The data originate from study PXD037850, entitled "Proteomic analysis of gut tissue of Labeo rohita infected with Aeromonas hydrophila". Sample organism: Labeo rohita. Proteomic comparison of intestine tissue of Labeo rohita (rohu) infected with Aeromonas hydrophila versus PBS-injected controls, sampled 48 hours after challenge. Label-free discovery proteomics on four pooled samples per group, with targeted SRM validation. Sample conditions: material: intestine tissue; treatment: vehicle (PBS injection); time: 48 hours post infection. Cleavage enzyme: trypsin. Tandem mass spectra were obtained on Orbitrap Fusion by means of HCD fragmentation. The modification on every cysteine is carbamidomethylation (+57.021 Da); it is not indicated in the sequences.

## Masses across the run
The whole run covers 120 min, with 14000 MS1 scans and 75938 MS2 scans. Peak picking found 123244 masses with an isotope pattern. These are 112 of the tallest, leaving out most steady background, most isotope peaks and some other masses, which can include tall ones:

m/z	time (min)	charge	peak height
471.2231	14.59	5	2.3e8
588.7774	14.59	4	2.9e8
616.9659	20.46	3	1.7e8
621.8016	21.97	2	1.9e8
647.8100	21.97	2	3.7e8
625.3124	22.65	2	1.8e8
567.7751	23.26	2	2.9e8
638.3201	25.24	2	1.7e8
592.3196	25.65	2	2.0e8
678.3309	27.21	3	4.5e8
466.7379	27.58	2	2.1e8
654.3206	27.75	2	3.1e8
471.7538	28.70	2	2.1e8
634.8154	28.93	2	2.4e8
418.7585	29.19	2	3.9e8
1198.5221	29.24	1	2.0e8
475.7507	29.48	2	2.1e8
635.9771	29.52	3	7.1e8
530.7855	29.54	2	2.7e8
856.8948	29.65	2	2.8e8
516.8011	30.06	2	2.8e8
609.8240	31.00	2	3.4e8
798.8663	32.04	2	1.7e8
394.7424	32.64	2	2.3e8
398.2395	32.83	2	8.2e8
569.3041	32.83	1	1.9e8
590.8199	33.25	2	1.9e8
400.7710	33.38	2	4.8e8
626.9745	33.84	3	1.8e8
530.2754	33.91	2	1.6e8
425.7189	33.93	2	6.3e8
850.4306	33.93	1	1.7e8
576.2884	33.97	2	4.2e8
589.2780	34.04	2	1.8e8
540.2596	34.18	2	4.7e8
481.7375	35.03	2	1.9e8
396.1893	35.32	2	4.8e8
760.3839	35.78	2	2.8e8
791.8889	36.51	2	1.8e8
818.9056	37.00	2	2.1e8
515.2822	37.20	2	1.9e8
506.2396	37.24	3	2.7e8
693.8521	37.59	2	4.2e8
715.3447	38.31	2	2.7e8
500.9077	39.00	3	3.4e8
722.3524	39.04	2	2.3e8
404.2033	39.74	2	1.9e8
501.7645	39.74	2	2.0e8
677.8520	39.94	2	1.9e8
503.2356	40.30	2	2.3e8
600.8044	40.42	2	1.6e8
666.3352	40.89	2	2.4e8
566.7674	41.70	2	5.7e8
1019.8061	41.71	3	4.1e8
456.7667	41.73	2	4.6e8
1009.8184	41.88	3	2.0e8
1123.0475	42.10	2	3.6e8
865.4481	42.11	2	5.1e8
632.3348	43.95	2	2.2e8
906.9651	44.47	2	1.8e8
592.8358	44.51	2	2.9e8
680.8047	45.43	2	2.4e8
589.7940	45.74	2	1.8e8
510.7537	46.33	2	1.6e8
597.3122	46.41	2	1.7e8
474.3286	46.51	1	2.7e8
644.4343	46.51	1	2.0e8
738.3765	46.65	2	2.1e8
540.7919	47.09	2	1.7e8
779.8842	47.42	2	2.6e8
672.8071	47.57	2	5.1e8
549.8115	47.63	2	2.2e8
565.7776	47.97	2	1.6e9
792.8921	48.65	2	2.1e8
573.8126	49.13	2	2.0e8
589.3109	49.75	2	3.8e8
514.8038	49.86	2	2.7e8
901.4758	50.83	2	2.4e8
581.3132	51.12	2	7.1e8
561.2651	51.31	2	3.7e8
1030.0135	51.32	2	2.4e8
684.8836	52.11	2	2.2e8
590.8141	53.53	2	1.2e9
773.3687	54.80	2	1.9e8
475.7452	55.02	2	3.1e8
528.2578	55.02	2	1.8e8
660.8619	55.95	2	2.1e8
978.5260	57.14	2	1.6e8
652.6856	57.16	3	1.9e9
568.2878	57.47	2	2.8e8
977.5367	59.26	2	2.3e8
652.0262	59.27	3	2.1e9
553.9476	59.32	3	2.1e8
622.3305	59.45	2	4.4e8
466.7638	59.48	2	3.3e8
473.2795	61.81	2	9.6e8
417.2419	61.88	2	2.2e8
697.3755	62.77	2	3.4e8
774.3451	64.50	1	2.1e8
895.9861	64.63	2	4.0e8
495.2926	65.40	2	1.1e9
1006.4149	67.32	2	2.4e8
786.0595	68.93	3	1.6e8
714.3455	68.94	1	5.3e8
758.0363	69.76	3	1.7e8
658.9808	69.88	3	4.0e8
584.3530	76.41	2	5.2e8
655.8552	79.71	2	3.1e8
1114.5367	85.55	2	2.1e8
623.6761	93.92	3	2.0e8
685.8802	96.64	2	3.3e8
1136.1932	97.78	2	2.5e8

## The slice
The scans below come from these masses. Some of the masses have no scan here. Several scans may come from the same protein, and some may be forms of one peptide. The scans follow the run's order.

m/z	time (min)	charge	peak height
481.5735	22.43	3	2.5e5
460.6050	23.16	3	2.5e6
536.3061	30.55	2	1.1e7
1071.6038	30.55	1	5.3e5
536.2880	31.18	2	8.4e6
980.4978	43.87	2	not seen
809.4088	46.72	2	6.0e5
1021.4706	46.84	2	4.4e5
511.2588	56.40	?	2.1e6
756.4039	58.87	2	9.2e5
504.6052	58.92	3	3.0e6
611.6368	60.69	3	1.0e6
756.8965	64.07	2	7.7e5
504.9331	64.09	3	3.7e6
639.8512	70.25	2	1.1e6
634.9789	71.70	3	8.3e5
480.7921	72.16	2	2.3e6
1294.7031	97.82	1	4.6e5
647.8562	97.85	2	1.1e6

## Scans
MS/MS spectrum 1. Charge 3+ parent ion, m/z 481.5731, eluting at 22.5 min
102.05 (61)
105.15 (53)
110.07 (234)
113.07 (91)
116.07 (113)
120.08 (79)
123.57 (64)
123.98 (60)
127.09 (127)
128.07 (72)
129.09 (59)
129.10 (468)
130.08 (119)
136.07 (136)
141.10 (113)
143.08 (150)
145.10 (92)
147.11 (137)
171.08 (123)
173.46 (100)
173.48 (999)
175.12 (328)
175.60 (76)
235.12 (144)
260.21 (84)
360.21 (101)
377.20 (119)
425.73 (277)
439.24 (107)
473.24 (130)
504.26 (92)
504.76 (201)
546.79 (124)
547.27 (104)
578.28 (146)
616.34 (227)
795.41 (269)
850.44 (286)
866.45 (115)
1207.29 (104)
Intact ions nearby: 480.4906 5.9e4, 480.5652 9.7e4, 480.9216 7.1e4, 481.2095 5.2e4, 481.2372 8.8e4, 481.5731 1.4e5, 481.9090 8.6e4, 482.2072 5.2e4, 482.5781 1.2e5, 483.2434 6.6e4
Top hit: STVM(ox)SAPHSSPAVR
Probability: 90%
Protein: Vesicle-associated membrane-associated B-like isoform X1 (ROHU_020108, A0A498LN48)
Fragment annotation: 175.12 (y1), 616.34 (y6), 377.20 (y7++), 850.44 (y8), 425.73 (y8++), 504.76 (y10++), 578.28 (y11++), 171.08 (b2-H2O), 110.07 (Imm-H)

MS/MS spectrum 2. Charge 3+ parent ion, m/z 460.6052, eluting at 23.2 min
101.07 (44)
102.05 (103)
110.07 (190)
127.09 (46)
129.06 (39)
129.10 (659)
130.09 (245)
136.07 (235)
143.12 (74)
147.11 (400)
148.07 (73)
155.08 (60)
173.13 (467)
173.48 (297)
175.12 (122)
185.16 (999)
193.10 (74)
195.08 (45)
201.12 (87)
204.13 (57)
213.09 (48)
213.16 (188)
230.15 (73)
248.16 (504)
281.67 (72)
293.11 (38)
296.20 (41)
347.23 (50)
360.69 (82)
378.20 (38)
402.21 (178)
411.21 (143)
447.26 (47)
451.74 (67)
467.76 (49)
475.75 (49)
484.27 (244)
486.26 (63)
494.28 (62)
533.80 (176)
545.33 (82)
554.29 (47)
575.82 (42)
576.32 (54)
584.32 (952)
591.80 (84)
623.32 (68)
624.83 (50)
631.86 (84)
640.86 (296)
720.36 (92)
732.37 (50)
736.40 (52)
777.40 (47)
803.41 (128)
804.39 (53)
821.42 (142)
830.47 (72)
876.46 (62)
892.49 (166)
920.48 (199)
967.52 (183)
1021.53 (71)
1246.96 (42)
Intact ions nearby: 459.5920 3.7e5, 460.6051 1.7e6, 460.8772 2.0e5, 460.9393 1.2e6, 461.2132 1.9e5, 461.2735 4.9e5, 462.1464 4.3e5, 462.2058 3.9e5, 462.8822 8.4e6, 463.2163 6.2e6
Top hit: VITVHREPTVTK
Probability: 99%
Protein: Periostin (ROHU_026049, A0A498MIN9)
Fragment annotation: 147.11 (y1), 248.16 (y2), 545.33 (y5), 830.47 (y7), 967.52 (y8), 484.27 (y8++), 533.80 (y9++), 584.32 (y10++), 640.86 (y11++), 213.16 (b2), 129.10 (y1-H2O), 130.09 (y1-NH3), 230.15 (y2-H2O), 475.75 (y8-NH3++), 631.86 (y11-H2O++), 296.20 (b3-H2O), 185.16 (a2), 173.13 (internal TV-CO), 201.12 (internal TV), 494.28 (internal TVHR), 102.05 (Imm-E), 110.07 (Imm-H)

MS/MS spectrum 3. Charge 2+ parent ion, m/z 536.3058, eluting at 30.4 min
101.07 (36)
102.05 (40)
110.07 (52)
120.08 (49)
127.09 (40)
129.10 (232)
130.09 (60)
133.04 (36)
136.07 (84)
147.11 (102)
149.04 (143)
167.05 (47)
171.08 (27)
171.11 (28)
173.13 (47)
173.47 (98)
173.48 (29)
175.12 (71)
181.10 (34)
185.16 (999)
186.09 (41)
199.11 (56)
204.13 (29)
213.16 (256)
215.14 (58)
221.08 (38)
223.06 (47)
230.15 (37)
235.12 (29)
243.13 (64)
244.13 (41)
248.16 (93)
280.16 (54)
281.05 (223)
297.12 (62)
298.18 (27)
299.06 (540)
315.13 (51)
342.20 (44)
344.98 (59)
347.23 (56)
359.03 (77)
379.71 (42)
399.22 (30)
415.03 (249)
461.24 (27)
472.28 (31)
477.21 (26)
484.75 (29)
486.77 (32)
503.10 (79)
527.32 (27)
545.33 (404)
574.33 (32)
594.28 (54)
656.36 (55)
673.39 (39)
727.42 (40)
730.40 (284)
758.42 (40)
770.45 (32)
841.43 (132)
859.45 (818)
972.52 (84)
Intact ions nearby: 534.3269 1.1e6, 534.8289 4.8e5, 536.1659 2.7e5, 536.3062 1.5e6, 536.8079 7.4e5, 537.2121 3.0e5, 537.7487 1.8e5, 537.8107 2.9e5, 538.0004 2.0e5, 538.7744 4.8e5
Top hit: VIEGQPTVTK
Probability: 99%
Protein: Periostin (ROHU_026049, A0A498MIN9)
Fragment annotation: 147.11 (y1), 248.16 (y2), 347.23 (y3), 545.33 (y5), 673.39 (y6), 730.40 (y7), 859.45 (y8), 972.52 (y9), 486.77 (y9++), 213.16 (b2), 342.20 (b3), 399.22 (b4), 129.10 (y1-H2O), 130.09 (y1-NH3), 230.15 (y2-H2O), 527.32 (y5-H2O), 656.36 (y6-NH3), 841.43 (y8-H2O), 185.16 (a2), 171.11 (internal PT-CO), 181.10 (internal PT-H2O), 186.09 (internal GQ), 199.11 (internal PT), 215.14 (internal IE-CO), 243.13 (internal IE), 280.16 (internal PTV-H2O), 297.12 (internal EGQ-H2O), 298.18 (internal PTV), 315.13 (internal EGQ), 101.07 (Imm-Q), 102.05 (Imm-E)

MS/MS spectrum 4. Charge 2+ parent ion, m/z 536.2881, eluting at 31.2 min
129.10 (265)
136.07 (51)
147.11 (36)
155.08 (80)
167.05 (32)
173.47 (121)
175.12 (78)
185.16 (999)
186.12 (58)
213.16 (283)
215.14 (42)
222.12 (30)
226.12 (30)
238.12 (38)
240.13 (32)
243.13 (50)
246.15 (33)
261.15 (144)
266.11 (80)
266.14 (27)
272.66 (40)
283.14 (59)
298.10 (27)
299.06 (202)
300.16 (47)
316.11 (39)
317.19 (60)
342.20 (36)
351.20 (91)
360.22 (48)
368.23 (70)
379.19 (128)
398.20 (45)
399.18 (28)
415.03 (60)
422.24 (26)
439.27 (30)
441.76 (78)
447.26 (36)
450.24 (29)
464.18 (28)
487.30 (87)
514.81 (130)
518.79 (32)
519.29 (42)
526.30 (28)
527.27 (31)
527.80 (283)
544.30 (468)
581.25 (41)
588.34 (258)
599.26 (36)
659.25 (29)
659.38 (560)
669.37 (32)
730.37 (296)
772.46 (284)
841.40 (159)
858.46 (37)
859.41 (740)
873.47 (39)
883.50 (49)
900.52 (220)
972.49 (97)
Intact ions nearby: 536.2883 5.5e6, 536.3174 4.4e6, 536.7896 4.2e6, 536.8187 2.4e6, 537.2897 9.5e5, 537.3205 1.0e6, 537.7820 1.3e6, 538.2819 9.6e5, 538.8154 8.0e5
Top hit: VIEGEPSVNK
Probability: 99%
Protein: Periostin (ROHU_026049, A0A498MIN9)
Fragment annotation: 147.11 (y1), 261.15 (y2), 360.22 (y3), 447.26 (y4), 544.30 (y5), 272.66 (y5++), 730.37 (y7), 859.41 (y8), 972.49 (y9), 213.16 (b2), 342.20 (b3), 129.10 (y1-H2O), 526.30 (y5-H2O), 841.40 (y8-H2O), 185.16 (a2), 527.27 (p-H2O++), 215.14 (internal IE-CO), 243.13 (internal IE), 298.10 (internal EGE-H2O), 316.11 (internal EGE), 398.20 (internal PSVN)

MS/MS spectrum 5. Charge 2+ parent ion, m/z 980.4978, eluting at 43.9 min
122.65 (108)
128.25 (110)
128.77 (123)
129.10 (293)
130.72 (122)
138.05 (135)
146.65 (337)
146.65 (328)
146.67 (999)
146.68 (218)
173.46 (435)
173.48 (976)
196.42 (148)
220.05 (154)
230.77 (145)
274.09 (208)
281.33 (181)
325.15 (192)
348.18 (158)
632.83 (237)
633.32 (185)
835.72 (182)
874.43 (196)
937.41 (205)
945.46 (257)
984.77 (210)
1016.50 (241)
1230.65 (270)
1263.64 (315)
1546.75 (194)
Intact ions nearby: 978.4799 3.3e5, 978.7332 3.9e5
Top hit: no peptide assigned

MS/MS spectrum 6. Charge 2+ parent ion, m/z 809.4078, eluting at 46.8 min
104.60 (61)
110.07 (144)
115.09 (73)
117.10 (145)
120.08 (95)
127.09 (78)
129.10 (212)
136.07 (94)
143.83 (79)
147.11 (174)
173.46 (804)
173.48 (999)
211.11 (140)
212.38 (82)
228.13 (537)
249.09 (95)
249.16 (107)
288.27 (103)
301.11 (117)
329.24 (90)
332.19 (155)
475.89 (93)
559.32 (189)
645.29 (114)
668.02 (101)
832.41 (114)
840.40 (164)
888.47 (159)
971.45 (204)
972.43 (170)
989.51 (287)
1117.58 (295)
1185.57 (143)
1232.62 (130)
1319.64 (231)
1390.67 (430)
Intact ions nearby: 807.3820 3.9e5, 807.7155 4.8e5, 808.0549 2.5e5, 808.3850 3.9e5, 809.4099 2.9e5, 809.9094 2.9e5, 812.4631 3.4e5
Top hit: VQASDGATDTINLGQK
Probability: 99%
Protein: Periostin (ROHU_026049, A0A498MIN9)
Fragment annotation: 147.11 (y1), 332.19 (y3), 559.32 (y5), 888.47 (y8), 989.51 (y9), 1117.58 (y11), 1232.62 (y12), 1319.64 (y13), 1390.67 (y14), 228.13 (b2), 129.10 (y1-H2O), 211.11 (b2-NH3)

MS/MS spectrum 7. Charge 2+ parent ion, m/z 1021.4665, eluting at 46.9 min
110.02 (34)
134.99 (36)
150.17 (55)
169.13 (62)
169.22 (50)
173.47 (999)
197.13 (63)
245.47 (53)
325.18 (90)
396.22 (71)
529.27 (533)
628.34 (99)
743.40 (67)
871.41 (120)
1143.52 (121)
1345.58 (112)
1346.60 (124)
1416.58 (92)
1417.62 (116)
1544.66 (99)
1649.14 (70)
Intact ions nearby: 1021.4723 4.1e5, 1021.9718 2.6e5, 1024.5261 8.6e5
Top hit: ETAPVQASDADEAEVPQER
Probability: 90%
Protein: Pyridoxal-dependent decarboxylase domain-containing protein 1 (H4Q32_009966, A0ABQ8MUA1)
Fragment annotation: 529.27 (y4), 628.34 (y5), 1143.52 (y10), 1345.58 (y12), 1544.66 (y14), 325.18 (internal PVQ), 396.22 (internal APVQ)

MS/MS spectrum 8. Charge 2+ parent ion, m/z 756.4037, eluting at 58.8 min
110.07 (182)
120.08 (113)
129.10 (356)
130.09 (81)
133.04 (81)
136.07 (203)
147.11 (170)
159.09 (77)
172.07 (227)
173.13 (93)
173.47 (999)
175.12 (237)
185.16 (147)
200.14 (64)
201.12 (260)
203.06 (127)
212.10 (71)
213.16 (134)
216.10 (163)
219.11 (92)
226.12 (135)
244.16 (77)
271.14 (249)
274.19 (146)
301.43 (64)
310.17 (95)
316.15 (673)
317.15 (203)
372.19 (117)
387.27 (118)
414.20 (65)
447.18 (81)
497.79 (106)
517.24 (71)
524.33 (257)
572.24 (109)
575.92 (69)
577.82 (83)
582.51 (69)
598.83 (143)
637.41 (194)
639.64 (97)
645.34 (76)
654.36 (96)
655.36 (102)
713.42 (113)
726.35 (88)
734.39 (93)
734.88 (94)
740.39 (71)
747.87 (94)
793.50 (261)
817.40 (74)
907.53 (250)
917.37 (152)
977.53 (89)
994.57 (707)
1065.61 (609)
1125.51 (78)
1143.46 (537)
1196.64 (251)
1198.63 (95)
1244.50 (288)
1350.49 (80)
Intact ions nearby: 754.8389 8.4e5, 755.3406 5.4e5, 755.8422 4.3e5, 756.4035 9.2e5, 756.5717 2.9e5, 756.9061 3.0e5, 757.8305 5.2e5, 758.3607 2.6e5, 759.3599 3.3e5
Top hit: SDLMASNGVIHIVR
Probability: 99%
Protein: Periostin (ROHU_026049, A0A498MIN9)
Fragment annotation: 175.12 (y1), 274.19 (y2), 387.27 (y3), 524.33 (y4), 637.41 (y5), 793.50 (y7), 907.53 (y8), 994.57 (y9), 497.79 (y9++), 1065.61 (y10), 1196.64 (y11), 598.83 (y11++), 655.36 (y12++), 203.06 (b2), 316.15 (b3), 447.18 (b4), 1125.51 (b11), 977.53 (y9-NH3), 747.87 (p-NH3++), 271.14 (internal NGV), 110.07 (Imm-H)

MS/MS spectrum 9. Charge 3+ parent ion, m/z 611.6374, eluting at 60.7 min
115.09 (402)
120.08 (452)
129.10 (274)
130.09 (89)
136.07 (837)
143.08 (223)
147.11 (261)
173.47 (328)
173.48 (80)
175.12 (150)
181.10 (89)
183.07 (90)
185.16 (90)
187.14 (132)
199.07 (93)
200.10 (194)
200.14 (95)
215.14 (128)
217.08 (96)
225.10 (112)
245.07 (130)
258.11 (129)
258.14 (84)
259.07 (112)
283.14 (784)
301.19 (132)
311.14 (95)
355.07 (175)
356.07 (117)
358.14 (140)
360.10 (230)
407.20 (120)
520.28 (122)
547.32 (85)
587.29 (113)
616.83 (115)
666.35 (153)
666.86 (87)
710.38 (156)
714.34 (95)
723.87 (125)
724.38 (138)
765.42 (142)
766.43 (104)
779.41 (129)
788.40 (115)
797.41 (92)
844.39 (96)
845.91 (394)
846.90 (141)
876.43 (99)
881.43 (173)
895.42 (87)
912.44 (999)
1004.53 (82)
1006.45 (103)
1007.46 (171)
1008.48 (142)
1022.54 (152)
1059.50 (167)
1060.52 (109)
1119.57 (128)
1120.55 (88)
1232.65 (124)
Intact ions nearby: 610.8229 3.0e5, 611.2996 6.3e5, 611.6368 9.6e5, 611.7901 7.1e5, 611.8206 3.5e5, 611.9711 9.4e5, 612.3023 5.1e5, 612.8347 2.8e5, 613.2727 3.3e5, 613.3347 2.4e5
Top hit: AADEDVLDKDQILMEK
Probability: 99%
Protein: Septin-2 (ROHU_031574, A0A498LQK4)
Fragment annotation: 147.11 (y1), 407.20 (y3), 520.28 (y4), 876.43 (y7), 1004.53 (y8), 1119.57 (y9), 1232.65 (y10), 616.83 (y10++), 723.87 (y12++), 788.40 (y13++), 845.91 (y14++), 881.43 (y15++), 143.08 (b2), 258.11 (b3), 714.34 (b7), 129.10 (y1-H2O), 130.09 (y1-NH3), 258.14 (y2-H2O), 779.41 (y13-H2O++), 115.09 (a2), 360.10 (internal DED), 724.38 (y12++ M+1)

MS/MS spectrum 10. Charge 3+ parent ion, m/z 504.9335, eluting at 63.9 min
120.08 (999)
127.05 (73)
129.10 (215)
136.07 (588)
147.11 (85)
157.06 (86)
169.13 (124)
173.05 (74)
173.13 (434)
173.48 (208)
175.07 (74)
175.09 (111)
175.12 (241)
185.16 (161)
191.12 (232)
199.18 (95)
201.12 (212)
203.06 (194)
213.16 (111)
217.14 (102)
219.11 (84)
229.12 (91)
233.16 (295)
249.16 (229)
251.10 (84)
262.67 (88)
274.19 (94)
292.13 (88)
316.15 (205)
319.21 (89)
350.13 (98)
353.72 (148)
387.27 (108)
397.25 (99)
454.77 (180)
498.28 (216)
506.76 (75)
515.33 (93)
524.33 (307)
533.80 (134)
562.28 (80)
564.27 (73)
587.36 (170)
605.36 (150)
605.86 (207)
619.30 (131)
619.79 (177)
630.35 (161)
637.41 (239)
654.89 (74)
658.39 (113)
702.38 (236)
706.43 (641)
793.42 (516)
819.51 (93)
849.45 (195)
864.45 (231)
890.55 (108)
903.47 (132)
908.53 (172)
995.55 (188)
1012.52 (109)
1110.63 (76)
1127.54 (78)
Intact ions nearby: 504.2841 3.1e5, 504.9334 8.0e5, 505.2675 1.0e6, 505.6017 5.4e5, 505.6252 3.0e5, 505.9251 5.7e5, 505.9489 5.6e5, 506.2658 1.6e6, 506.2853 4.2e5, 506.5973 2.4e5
Relative to scan 8, this peptide measures about 0.99 Da heavier. The peaks in common include scan 8's b2, b3, y1, y2, y3, y4 and y5. Shifted by that mass, divided by the ion's charge: scan 8's y8 to 908.53, y9 to 995.55, y9++ to 498.28.
Top hit: SDLMASN(deam)GVIHIVR
Probability: 99%
Protein: Periostin (ROHU_026049, A0A498MIN9)
Fragment annotation: 175.12 (y1), 274.19 (y2), 387.27 (y3), 524.33 (y4), 262.67 (y4++), 637.41 (y5), 319.21 (y5++), 397.25 (y7++), 908.53 (y8), 454.77 (y8++), 995.55 (y9), 498.28 (y9++), 533.80 (y10++), 203.06 (b2), 316.15 (b3), 175.07 (a2)

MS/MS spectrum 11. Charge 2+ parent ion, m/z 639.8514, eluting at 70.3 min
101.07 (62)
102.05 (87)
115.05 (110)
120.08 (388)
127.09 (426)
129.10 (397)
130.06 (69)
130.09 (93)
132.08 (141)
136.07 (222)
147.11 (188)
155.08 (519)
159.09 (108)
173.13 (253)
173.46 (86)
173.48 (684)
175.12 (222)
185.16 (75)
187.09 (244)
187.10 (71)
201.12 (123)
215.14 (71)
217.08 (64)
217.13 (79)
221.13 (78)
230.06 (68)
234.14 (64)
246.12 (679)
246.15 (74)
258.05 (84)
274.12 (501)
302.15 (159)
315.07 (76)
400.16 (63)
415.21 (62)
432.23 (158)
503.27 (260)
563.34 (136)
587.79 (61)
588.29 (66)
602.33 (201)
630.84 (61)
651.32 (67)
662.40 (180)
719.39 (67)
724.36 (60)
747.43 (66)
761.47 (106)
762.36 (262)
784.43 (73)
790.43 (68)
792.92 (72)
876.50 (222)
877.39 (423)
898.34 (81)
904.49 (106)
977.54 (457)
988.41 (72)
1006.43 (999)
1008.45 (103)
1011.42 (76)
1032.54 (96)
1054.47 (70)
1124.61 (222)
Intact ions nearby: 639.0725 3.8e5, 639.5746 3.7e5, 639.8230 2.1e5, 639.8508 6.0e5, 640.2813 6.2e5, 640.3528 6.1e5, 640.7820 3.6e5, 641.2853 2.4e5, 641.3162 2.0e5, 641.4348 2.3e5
Top hit: GPFTDVVTTTLK
Probability: 99%
Protein: Vesicle-associated membrane-associated B-like isoform X1 (ROHU_020108, A0A498LN48)
Fragment annotation: 147.11 (y1), 563.34 (y5), 662.40 (y6), 761.47 (y7), 876.50 (y8), 977.54 (y9), 1124.61 (y10), 155.08 (b2), 302.15 (b3), 129.10 (y1-H2O), 130.09 (y1-NH3), 602.33 (y11-H2O++), 127.09 (a2), 630.84 (p-H2O++), 120.08 (Imm-F)
Probably mixed in: SWEDCVAWAR, 2+, precursor 640.28. Ions: 175.12 (y1), 246.15 (y2), 274.12 (b2), 432.23 (y3), 503.27 (y4), 762.36 (y6), 877.39 (y7), 1006.43 (y8)

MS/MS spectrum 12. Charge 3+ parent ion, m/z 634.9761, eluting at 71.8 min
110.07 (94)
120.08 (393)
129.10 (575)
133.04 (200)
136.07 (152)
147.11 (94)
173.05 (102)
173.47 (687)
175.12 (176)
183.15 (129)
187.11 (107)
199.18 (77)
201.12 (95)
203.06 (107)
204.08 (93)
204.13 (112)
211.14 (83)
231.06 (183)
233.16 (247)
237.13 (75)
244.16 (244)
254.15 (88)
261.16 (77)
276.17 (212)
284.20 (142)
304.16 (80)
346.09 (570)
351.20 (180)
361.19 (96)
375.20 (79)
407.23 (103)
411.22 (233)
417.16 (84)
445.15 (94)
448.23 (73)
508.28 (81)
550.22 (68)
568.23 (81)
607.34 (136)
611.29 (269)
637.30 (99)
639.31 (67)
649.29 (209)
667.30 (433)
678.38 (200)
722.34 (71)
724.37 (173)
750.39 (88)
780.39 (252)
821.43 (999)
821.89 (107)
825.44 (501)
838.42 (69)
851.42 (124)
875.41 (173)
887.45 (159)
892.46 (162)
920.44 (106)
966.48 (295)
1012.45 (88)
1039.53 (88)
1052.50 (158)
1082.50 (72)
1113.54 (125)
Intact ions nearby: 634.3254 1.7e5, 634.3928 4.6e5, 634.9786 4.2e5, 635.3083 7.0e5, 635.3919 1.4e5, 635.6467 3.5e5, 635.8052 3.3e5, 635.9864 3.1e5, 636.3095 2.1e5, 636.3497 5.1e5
Top hit: QQKEGEEQERDVVSGGK
Probability: 25%
Protein: ATP-binding cassette sub-family D member 1-like protein (ROHU_037374, A0A498LRH6), if the peptide is right
Fragment annotation: 147.11 (y1), 204.13 (y2), 261.16 (y3), 821.89 (b14++), 129.10 (y1-H2O), 187.11 (y2-NH3)
Probably mixed in: DDDVFAVTYPK, 2+, precursor 635.30. Ions: 231.06 (b2), 244.16 (y2), 346.09 (b3), 407.23 (y3), 508.28 (y4), 607.34 (y5), 678.38 (y6), 825.44 (y7)

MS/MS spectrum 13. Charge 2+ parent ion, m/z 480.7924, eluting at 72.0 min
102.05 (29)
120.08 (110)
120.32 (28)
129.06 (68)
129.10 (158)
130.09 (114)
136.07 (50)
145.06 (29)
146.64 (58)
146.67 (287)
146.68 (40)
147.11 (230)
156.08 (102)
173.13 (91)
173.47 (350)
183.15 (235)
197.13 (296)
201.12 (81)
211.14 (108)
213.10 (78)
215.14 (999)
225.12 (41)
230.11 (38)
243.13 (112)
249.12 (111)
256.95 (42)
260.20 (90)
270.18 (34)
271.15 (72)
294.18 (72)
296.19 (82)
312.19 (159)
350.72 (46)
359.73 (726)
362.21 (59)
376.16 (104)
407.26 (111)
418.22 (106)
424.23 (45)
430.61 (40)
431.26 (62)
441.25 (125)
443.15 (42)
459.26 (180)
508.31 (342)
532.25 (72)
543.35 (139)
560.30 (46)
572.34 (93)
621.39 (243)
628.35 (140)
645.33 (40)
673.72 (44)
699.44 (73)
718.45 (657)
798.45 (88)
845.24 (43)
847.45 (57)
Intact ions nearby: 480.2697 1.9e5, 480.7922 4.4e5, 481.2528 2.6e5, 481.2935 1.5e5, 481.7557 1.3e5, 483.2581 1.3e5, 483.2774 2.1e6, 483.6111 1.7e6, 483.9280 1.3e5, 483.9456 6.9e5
Top hit: EIPLTFIK
Probability: 99%
Protein: Periostin (ROHU_026049, A0A498MIN9)
Fragment annotation: 147.11 (y1), 260.20 (y2), 407.26 (y3), 508.31 (y4), 621.39 (y5), 718.45 (y6), 359.73 (y6++), 243.13 (b2), 129.10 (y1-H2O), 130.09 (y1-NH3), 350.72 (y6-H2O++), 225.12 (b2-H2O), 102.05 (a1), 215.14 (a2), 312.19 (a3), 183.15 (internal IP-CO), 211.14 (internal IP), 249.12 (internal TF), 362.21 (internal LTF), 459.26 (internal PLTF), 572.34 (internal PLTFI), 120.08 (Imm-F)

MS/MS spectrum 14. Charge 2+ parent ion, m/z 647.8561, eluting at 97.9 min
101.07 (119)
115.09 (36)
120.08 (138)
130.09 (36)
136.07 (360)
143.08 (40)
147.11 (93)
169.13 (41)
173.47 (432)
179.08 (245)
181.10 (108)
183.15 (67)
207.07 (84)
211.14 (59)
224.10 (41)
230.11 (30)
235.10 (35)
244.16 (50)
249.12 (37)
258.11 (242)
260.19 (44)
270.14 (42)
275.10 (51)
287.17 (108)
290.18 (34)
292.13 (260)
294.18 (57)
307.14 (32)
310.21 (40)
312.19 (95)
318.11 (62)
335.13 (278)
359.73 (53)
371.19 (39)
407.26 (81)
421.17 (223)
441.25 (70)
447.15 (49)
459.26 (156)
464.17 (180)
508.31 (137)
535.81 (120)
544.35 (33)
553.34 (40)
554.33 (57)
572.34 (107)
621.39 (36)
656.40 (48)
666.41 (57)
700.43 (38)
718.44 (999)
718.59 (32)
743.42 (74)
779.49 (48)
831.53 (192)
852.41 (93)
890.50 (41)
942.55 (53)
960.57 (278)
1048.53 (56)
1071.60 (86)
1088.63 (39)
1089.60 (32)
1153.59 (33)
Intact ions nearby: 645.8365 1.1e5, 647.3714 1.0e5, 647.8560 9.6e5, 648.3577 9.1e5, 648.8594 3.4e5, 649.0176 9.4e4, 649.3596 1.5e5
Compared with scan 13, this peptide measures about 334.13 Da heavier. The peaks in common include that scan's y1, y2, y3, y4, y5, y6 and y6++.
Top hit: (carb)-YQEIPLTFIK
Probability: 85%
Protein: Periostin (ROHU_026049, A0A498MIN9)
Fragment annotation: 147.11 (y1), 260.19 (y2), 407.26 (y3), 508.31 (y4), 621.39 (y5), 718.44 (y6), 359.73 (y6++), 831.53 (y7), 960.57 (y8), 1088.63 (y9), 207.07 (b1), 335.13 (b2), 464.17 (b3), 130.09 (y1-NH3), 700.43 (y6-H2O), 1071.60 (y9-NH3), 535.81 (y9-H2O++), 318.11 (b2-NH3), 447.15 (b3-NH3), 179.08 (a1), 307.14 (a2), 183.15 (internal IP-CO), 211.14 (internal IP), 230.11 (internal QE-CO), 249.12 (internal TF), 258.11 (internal QE), 294.18 (internal PLT-H2O), 312.19 (internal PLT), 459.26 (internal PLTF), 572.34 (internal PLTFI), 101.07 (Imm-Q), 120.08 (Imm-F), 136.07 (Imm-Y)

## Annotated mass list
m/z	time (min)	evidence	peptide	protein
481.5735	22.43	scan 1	STVM(ox)SAPHSSPAVR	Vesicle-associated membrane-associated B-like isoform X1 (A0A498LN48)
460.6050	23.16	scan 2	VITVHREPTVTK	Periostin (A0A498MIN9)
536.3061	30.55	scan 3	VIEGQPTVTK	Periostin (A0A498MIN9)
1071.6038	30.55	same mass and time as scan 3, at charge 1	VIEGQPTVTK	Periostin (A0A498MIN9)
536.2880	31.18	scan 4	VIEGEPSVNK	Periostin (A0A498MIN9)
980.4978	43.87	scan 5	no label	-
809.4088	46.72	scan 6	VQASDGATDTINLGQK	Periostin (A0A498MIN9)
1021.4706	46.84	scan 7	ETAPVQASDADEAEVPQER	Pyridoxal-dependent decarboxylase domain-containing protein 1 (A0ABQ8MUA1)
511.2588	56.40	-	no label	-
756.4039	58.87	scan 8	SDLMASNGVIHIVR	Periostin (A0A498MIN9)
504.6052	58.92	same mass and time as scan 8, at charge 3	SDLMASNGVIHIVR	Periostin (A0A498MIN9)
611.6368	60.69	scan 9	AADEDVLDKDQILMEK	Septin-2 (A0A498LQK4)
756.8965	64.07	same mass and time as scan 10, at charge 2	SDLMASN(deam)GVIHIVR	Periostin (A0A498MIN9)
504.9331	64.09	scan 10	SDLMASN(deam)GVIHIVR	Periostin (A0A498MIN9)
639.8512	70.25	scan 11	GPFTDVVTTTLK	Vesicle-associated membrane-associated B-like isoform X1 (A0A498LN48)
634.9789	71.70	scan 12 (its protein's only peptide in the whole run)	QQKEGEEQERDVVSGGK (only a guess)	ATP-binding cassette sub-family D member 1-like protein (A0A498LRH6), if the peptide is right (rests on one peptide)
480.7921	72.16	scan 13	EIPLTFIK	Periostin (A0A498MIN9)
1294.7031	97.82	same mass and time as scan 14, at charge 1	(carb)-YQEIPLTFIK	Periostin (A0A498MIN9)
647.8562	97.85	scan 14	(carb)-YQEIPLTFIK	Periostin (A0A498MIN9)

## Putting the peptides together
- Scans 1 and 11: 2 peptides of Vesicle-associated membrane-associated B-like isoform X1 (ROHU_020108, A0A498LN48). These scans cover residues 237-248 and 419-432 of its 461 residues.
- Scans 2, 3, 4, 6, 8, 10, 13 and 14: 7 peptides of Periostin (ROHU_026049, A0A498MIN9). These scans cover residues 1431-1444, 1480-1489, 1491-1502, 1519-1528, 1532-1541 and 1908-1923 of its 2864 residues.